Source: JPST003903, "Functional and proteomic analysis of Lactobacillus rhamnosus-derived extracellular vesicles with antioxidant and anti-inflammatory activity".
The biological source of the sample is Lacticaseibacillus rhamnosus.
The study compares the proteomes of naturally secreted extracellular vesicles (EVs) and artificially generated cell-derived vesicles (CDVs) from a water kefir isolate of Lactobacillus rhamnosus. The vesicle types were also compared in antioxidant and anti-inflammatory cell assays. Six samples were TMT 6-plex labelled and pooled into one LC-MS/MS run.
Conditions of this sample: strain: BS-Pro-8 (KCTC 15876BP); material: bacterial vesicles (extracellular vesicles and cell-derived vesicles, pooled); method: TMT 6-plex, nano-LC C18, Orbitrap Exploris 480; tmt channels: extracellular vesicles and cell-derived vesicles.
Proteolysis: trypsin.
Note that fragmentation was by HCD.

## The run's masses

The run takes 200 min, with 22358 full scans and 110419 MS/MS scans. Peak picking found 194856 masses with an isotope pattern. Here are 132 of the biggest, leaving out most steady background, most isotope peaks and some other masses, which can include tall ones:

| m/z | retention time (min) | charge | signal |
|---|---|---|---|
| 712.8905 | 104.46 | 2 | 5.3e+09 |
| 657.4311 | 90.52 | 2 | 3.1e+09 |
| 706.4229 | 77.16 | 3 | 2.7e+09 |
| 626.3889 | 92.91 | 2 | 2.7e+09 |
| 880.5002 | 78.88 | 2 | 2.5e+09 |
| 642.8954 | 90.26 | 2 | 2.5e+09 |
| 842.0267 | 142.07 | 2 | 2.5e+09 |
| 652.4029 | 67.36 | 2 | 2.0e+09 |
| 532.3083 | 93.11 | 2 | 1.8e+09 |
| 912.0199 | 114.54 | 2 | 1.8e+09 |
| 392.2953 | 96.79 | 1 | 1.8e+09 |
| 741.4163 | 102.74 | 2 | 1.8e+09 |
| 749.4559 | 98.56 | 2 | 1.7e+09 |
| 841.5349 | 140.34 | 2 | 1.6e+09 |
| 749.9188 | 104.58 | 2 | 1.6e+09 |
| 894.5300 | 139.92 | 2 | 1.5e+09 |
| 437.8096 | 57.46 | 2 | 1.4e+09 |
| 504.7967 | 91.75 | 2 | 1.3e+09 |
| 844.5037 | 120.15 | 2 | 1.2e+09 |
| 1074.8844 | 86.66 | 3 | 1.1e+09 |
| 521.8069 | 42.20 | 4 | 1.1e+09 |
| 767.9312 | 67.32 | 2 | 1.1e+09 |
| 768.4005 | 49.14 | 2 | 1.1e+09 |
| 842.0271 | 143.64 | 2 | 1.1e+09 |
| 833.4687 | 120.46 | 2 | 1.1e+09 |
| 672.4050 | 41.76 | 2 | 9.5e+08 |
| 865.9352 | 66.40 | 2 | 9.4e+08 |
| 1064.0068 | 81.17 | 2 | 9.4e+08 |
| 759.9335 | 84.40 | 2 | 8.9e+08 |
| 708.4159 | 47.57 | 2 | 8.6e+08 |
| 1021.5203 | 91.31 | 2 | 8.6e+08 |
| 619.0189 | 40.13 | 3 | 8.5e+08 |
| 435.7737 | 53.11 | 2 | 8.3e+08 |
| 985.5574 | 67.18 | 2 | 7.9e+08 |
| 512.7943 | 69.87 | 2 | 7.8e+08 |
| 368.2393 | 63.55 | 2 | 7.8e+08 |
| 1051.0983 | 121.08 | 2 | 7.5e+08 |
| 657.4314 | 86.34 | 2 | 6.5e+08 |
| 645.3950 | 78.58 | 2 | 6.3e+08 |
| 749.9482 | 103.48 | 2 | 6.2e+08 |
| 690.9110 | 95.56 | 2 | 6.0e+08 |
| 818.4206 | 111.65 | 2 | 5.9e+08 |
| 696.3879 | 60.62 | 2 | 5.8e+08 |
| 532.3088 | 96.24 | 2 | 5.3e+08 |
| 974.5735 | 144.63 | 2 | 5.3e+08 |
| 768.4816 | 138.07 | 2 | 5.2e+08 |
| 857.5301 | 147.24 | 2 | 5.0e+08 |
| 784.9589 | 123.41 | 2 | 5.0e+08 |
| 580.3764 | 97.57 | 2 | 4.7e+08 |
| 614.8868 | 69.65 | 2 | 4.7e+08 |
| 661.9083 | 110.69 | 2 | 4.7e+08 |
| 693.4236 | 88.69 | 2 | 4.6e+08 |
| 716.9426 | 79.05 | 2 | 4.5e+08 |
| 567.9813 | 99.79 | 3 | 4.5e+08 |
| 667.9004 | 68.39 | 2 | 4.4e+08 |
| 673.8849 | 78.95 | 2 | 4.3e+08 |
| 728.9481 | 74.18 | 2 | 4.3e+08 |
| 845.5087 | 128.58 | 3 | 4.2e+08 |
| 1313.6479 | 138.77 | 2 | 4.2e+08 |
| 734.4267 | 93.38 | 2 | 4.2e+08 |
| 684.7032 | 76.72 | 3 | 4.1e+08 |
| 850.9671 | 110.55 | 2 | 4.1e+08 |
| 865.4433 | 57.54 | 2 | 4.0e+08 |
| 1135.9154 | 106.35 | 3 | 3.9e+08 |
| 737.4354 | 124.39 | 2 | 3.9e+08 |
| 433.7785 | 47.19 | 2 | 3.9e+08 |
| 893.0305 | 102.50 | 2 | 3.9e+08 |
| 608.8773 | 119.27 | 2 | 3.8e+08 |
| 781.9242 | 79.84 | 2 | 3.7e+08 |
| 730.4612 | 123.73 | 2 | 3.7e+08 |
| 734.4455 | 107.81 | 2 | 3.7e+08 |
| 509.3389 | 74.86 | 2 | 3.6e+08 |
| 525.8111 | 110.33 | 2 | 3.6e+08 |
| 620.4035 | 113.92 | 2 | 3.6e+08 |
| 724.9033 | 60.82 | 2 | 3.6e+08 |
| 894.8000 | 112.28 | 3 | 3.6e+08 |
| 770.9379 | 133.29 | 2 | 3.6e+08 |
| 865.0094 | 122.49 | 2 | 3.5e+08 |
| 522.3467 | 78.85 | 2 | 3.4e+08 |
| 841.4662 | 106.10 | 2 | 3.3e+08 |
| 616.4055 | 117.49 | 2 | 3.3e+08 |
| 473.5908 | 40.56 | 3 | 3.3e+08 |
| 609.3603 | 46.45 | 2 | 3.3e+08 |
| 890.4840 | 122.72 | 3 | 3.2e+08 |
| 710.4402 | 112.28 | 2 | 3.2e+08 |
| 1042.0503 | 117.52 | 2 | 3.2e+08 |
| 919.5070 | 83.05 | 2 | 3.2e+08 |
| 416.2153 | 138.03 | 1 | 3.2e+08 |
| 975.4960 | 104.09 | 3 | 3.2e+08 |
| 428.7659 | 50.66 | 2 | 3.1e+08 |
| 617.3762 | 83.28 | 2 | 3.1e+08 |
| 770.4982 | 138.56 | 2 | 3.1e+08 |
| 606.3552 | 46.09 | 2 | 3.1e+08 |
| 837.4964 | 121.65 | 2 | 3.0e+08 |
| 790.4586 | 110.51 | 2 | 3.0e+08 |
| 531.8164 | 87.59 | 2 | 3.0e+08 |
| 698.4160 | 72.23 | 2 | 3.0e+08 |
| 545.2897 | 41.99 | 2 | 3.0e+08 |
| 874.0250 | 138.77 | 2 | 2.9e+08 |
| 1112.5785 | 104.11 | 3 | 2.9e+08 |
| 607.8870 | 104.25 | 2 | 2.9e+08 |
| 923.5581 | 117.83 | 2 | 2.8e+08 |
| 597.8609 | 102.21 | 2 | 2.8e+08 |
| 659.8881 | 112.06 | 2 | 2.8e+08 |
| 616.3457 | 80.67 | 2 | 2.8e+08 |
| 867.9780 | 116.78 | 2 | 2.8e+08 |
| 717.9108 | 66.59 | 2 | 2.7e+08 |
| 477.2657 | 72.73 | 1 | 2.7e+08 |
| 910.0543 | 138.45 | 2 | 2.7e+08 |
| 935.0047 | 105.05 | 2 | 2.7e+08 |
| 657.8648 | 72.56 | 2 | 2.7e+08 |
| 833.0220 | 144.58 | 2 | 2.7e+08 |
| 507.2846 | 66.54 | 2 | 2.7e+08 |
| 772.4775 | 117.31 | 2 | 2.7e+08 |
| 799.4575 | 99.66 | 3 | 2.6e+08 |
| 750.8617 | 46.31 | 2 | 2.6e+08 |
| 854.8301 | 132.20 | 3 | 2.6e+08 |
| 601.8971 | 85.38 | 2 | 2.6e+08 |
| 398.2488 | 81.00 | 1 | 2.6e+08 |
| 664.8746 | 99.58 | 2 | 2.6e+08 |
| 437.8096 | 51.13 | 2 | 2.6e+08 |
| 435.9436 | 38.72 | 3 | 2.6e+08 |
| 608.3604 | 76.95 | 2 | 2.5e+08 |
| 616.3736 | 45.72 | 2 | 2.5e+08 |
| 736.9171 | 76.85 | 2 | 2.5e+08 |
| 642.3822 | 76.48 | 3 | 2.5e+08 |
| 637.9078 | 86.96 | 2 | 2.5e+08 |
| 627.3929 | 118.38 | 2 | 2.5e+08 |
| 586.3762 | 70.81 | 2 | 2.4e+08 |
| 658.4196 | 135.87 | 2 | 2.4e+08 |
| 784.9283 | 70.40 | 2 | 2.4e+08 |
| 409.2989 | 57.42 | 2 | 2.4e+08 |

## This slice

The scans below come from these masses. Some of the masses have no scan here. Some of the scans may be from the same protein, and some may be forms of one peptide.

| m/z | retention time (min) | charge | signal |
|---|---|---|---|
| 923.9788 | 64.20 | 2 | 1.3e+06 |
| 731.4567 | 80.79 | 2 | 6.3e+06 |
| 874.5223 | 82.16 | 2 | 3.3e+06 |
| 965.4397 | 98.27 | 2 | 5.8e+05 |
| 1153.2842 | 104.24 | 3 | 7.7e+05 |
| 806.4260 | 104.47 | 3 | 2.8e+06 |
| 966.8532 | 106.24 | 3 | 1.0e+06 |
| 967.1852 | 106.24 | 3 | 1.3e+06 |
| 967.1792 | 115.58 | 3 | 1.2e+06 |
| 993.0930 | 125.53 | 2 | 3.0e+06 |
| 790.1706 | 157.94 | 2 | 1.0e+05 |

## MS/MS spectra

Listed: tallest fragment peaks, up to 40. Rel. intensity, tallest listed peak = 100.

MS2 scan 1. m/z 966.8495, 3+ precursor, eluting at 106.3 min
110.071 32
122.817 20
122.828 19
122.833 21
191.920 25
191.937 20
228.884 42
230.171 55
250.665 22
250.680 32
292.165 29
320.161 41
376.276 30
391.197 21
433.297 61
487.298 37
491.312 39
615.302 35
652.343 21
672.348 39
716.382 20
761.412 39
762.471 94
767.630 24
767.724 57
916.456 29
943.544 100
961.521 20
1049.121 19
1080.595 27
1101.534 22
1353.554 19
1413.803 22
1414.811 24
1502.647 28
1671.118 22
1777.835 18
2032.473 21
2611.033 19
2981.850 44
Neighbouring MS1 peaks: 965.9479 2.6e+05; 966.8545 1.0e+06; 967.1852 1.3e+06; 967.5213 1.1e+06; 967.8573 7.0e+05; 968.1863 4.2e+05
Potential peptides:
- [TMT6plex]-NGDTVAEGQQLLTVYHPDVQQK[TMT6plex]	90%
Protein: Efflux RND transporter periplasmic adaptor subunit (E6L36_00210, A0AB74IBE7)
Ions assigned: {"imm(H)": 110.071, "cleaved tag": 230.171, "y_1": 376.276, "y_2-NH3": 487.298, "b_5": 716.382, "b_7": 916.456, "y_6": 943.544, "y_7": 1080.595, "b_9": 1101.534}

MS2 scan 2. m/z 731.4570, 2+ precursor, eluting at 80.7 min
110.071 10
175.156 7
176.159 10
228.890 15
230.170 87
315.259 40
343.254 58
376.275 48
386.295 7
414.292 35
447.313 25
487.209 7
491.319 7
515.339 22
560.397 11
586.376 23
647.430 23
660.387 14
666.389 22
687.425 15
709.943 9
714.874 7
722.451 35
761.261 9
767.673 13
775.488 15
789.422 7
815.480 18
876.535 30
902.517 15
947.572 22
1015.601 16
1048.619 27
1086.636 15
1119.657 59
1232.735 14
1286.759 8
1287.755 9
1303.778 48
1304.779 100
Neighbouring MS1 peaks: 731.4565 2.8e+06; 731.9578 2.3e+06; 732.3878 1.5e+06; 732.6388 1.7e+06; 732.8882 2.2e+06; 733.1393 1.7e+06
Potential peptides:
- [TMT6plex]-IATATQSLAK[TMT6plex]	99%
Protein: Efflux RND transporter periplasmic adaptor subunit (E6L36_00210, A0AB74IBE7)
Ions assigned: {"cleaved tag": 230.170, "a_1": 315.259, "b_1": 343.254, "y_1": 376.275, "a_2": 386.295, "b_2": 414.292, "y_2": 447.313, "b_3": 515.339, "y_3": 560.397, "b_4": 586.376, "y_4": 647.430, "b_5": 687.425, "precursor-H2O 2+": 722.451, "y_5": 775.488, "b_6": 815.480, "y_6": 876.535, "b_7": 902.517, "y_7": 947.572, "b_8": 1015.601, "y_8": 1048.619, "b_9": 1086.636, "y_9": 1119.657}

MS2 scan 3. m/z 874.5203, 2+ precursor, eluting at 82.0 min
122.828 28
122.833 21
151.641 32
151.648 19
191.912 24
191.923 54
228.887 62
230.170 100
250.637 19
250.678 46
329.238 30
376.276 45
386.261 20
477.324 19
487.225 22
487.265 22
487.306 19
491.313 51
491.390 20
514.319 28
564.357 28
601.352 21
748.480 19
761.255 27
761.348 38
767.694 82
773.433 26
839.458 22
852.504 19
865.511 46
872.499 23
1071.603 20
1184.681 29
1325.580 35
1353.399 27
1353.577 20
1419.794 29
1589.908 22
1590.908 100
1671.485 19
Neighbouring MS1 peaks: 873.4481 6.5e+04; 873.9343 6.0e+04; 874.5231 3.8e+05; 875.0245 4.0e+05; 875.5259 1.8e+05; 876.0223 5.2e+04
Potential peptides:
- [TMT6plex]-VGQSATVQALSTK[TMT6plex]	99%
Protein: Efflux RND transporter periplasmic adaptor subunit (E6L36_00210, A0AB74IBE7)
Ions assigned: {"cleaved tag": 230.170, "b_1": 329.238, "y_1": 376.276, "b_2": 386.261, "y_2": 477.324, "b_3": 514.319, "y_3": 564.357, "b_4": 601.352, "y_5": 748.480, "b_6": 773.433, "precursor-H2O 2+": 865.511, "b_7": 872.499, "b_9": 1071.603, "b_10": 1184.681, "y_12": 1419.794}

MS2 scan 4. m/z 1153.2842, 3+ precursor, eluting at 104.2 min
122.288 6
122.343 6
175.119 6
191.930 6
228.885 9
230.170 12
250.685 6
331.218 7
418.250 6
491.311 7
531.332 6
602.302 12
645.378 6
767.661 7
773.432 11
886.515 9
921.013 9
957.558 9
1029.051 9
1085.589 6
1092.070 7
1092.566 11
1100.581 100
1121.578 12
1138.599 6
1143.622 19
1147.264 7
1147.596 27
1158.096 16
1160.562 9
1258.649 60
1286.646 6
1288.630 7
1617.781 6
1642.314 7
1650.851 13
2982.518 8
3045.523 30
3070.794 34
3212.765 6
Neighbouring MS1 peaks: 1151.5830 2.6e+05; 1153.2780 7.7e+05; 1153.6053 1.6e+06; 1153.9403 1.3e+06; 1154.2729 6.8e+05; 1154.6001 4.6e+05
Potential peptides:
- [TMT6plex]-TSLNQLAADDPQK[TMT6plex]SEIQSQLTEAQNNR	90%
Protein: Efflux RND transporter periplasmic adaptor subunit (E6L36_00210, A0AB74IBE7)
Ions assigned: {"y_1": 175.119, "cleaved tag": 230.170, "b_1": 331.218, "b_2": 418.250, "b_3": 531.332, "y_5": 602.302, "b_4": 645.378, "b_5": 773.432, "b_6": 886.515, "b_13 2+": 921.013, "b_7": 957.558, "b_15 2+": 1029.051, "b_16 2+": 1085.589, "y_17-NH3 2+": 1092.070, "y_17-NH3 2+ 13C": 1092.566, "y_17 2+": 1100.581, "b_9": 1143.622, "precursor-H2O 3+": 1147.264, "precursor-NH3 3+": 1147.596, "y_18 2+": 1158.096, "y_10": 1160.562, "b_10": 1258.649, "y_21 2+": 1286.646, "y_11": 1288.630, "y_14": 1617.781}

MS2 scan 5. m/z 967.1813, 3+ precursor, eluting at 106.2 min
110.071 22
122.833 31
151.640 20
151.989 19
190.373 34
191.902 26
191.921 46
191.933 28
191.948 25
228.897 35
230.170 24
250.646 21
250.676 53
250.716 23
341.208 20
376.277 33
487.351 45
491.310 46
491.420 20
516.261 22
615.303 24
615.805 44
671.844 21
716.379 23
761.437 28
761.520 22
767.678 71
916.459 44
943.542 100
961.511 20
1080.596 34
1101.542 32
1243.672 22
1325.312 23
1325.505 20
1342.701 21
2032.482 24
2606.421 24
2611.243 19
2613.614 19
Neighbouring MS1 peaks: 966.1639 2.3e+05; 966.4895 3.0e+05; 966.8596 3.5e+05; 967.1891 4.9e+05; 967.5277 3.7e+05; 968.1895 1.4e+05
Potential peptides:
- [TMT6plex]-NGDTVAEGQQLLTVYHPDVQQK[TMT6plex] via the M+1 peak	90%
Protein: Efflux RND transporter periplasmic adaptor subunit (E6L36_00210, A0AB74IBE7)
Ions assigned: {"imm(H)": 110.071, "cleaved tag": 230.170, "y_1": 376.277, "b_3": 516.261, "b_5": 716.379, "b_7": 916.459, "y_6": 943.542, "y_7": 1080.596, "b_9": 1101.542, "y_8": 1243.672}

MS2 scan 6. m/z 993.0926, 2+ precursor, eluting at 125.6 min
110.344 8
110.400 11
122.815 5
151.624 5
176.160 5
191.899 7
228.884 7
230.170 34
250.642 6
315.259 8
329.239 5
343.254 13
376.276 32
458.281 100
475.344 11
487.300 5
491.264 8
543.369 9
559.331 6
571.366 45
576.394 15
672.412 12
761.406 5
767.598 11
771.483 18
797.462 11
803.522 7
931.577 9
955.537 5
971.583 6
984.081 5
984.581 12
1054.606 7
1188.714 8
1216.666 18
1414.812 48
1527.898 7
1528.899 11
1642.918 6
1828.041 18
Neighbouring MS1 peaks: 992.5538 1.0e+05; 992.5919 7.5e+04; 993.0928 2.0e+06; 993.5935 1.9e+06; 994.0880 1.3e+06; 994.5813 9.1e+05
Potential peptides:
- [TMT6plex]-IDIPEGTVQNLTVK[TMT6plex]	99%
Protein: Efflux RND transporter periplasmic adaptor subunit (E6L36_00210, A0AB74IBE7)
Ions assigned: {"cleaved tag": 230.170, "a_1": 315.259, "b_1": 343.254, "y_1": 376.276, "b_2": 458.281, "y_2": 475.344, "a_3": 543.369, "b_3": 571.366, "y_3": 576.394, "b_5": 797.462, "y_5": 803.522, "y_6": 931.577, "b_7": 955.537, "precursor-H2O 2+": 984.081, "precursor-NH3 2+": 984.581, "b_8": 1054.606, "y_9": 1188.714, "y_11": 1414.812, "y_12": 1527.898, "y_12 13C": 1528.899, "y_13": 1642.918}
Apparently also in the isolation window: [TMT6plex]-VTELVPDESIVAEK[TMT6plex] (2+), giving b_3 559.331, b_4 672.412, b_5 771.483, y_9 1216.666

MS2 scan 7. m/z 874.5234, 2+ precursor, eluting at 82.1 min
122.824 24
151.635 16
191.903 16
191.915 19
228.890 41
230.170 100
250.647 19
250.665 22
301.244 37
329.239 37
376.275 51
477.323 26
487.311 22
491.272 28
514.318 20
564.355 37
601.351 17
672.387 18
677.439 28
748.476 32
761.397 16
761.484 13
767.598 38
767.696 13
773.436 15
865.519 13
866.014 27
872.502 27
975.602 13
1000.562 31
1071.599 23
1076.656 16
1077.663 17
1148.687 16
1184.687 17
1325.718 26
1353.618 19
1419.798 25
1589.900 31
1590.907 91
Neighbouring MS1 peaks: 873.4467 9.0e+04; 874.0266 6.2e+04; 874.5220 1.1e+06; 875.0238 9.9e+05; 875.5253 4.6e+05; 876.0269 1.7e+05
The same precursor as scan 3 and at about the same time. Recurring here: that scan's b_7, b_9, b_10, y_1, y_2, y_3, y_5 and y_12.
Potential peptides:
- [TMT6plex]-VGQSATVQALSTK[TMT6plex]	99%
Protein: Efflux RND transporter periplasmic adaptor subunit (E6L36_00210, A0AB74IBE7)
Ions assigned: {"cleaved tag": 230.170, "a_1": 301.244, "b_1": 329.239, "y_1": 376.275, "y_2": 477.323, "b_3": 514.318, "y_3": 564.355, "b_4": 601.351, "b_5": 672.387, "y_4": 677.439, "y_5": 748.476, "b_6": 773.436, "precursor-H2O 2+": 865.519, "b_7": 872.502, "y_7": 975.602, "b_8": 1000.562, "b_9": 1071.599, "y_8": 1076.656, "y_8 13C": 1077.663, "b_10": 1184.687, "y_12": 1419.798}

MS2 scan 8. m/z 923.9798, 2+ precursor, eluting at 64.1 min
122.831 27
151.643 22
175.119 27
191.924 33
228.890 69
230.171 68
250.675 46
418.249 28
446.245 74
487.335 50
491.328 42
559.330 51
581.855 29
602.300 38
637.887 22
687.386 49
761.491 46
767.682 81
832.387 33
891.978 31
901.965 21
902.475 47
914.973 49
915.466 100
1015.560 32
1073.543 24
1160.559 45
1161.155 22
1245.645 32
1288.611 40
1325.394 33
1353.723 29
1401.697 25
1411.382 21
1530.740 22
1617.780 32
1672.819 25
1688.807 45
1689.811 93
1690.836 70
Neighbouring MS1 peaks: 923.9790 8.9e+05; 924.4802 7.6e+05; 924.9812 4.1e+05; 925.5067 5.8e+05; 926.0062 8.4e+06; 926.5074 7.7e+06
Compared with scan 4, the neutral mass is about 1610.89 Da lighter. Shared peaks include that scan's y_1, y_5, y_10 and y_11.
Potential peptides:
- [TMT6plex]-SEIQSQLTEAQNNR	99%
Protein: Efflux RND transporter periplasmic adaptor subunit (E6L36_00210, A0AB74IBE7)
Ions assigned: {"y_1": 175.119, "cleaved tag": 230.171, "a_2": 418.249, "b_2": 446.245, "b_3": 559.330, "y_5": 602.300, "b_4": 687.386, "y_7": 832.387, "b_6": 902.475, "precursor-H2O 2+": 914.973, "precursor-NH3 2+": 915.466, "b_7": 1015.560, "y_9": 1073.543, "y_10": 1160.559, "b_9": 1245.645, "y_11": 1288.611, "y_12": 1401.697, "y_13": 1530.740, "b_13": 1672.819}

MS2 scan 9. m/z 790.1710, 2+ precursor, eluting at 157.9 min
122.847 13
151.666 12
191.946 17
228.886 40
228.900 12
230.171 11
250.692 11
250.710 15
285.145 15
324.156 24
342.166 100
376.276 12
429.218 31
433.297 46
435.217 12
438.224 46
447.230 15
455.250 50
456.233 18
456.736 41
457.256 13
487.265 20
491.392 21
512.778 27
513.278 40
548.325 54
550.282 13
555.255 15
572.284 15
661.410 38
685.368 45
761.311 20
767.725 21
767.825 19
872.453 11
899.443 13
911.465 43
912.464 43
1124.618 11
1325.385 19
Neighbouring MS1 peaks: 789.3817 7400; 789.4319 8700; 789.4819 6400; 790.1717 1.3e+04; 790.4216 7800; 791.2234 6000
Potential peptides: no reliable match

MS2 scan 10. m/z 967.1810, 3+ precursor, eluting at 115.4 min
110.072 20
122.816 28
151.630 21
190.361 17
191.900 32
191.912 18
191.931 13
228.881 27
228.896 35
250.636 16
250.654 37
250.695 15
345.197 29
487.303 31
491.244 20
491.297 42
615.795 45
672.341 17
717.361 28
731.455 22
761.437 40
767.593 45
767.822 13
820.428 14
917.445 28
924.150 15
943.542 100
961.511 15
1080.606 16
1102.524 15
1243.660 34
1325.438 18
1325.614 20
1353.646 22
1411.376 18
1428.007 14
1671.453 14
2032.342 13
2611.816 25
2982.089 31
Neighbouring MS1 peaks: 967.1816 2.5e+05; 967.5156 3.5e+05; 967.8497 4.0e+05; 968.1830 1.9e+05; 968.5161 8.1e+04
Relative to scan 1, the neutral mass is about 0.99 Da heavier. Recurring here: that scan's y_6 and y_7. Shifted by that mass: scan 1's b_5 to 717.361, b_7 to 917.445, b_9 to 1102.524.
Potential peptides:
- [TMT6plex]-N[Deamidated]GDTVAEGQQLLTVYHPDVQQK[TMT6plex]	90%
Protein: Efflux RND transporter periplasmic adaptor subunit (E6L36_00210, A0AB74IBE7)
Ions assigned: {"imm(H)": 110.072, "b_1": 345.197, "y_2-NH3": 487.303, "b_5": 717.361, "y_4": 731.455, "b_7": 917.445, "y_6": 943.542, "precursor-NH3 3+": 961.511, "y_7": 1080.606, "b_9": 1102.524, "y_8": 1243.660}

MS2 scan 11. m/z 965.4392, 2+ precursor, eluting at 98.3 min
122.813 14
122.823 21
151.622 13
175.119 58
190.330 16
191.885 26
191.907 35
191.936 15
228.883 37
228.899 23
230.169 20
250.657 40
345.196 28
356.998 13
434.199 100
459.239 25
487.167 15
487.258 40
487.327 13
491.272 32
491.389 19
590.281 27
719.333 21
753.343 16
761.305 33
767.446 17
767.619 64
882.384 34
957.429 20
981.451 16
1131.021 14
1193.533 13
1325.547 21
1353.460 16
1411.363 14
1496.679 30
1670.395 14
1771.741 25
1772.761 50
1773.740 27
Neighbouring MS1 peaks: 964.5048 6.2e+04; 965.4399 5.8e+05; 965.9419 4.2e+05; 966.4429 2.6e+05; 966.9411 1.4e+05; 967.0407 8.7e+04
Potential peptides:
- [TMT6plex]-DNMYEVTEGLDSGDR	99%
Protein: Efflux RND transporter periplasmic adaptor subunit (E6L36_00210, A0AB74IBE7)
Ions assigned: {"y_1": 175.119, "cleaved tag": 230.169, "b_1": 345.196, "y_4": 434.199, "b_2": 459.239, "b_3": 590.281, "y_7": 719.333, "b_4": 753.343, "b_5": 882.384, "b_6": 981.451, "b_8-H2O": 1193.533, "b_11": 1496.679}

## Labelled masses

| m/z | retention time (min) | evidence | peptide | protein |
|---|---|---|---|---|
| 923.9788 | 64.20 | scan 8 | [TMT6plex]-SEIQSQLTEAQNNR | Efflux RND transporter periplasmic adaptor subunit (A0AB74IBE7) |
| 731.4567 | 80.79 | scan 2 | [TMT6plex]-IATATQSLAK[TMT6plex] | Efflux RND transporter periplasmic adaptor subunit (A0AB74IBE7) |
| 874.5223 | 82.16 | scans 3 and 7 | [TMT6plex]-VGQSATVQALSTK[TMT6plex] | Efflux RND transporter periplasmic adaptor subunit (A0AB74IBE7) |
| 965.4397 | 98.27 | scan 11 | [TMT6plex]-DNMYEVTEGLDSGDR | Efflux RND transporter periplasmic adaptor subunit (A0AB74IBE7) |
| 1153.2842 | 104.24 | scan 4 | [TMT6plex]-TSLNQLAADDPQK[TMT6plex]SEIQSQLTEAQNNR | Efflux RND transporter periplasmic adaptor subunit (A0AB74IBE7) |
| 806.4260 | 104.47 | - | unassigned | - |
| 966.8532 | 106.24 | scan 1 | [TMT6plex]-NGDTVAEGQQLLTVYHPDVQQK[TMT6plex] | Efflux RND transporter periplasmic adaptor subunit (A0AB74IBE7) |
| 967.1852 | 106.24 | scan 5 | [TMT6plex]-NGDTVAEGQQLLTVYHPDVQQK[TMT6plex] via the M+1 peak | Efflux RND transporter periplasmic adaptor subunit (A0AB74IBE7) |
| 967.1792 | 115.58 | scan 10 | [TMT6plex]-N[Deamidated]GDTVAEGQQLLTVYHPDVQQK[TMT6plex] | Efflux RND transporter periplasmic adaptor subunit (A0AB74IBE7) |
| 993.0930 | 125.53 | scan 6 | [TMT6plex]-IDIPEGTVQNLTVK[TMT6plex] | Efflux RND transporter periplasmic adaptor subunit (A0AB74IBE7) |
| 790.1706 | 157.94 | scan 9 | unassigned | - |

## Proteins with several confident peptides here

- Scans 1, 2, 3, 4, 5, 6, 7, 8, 10 and 11: 7 peptides of Efflux RND transporter periplasmic adaptor subunit (E6L36_00210, A0AB74IBE7). These scans cover residues 74-119, 136-162, 230-242 and 323-337 of its 356 residues.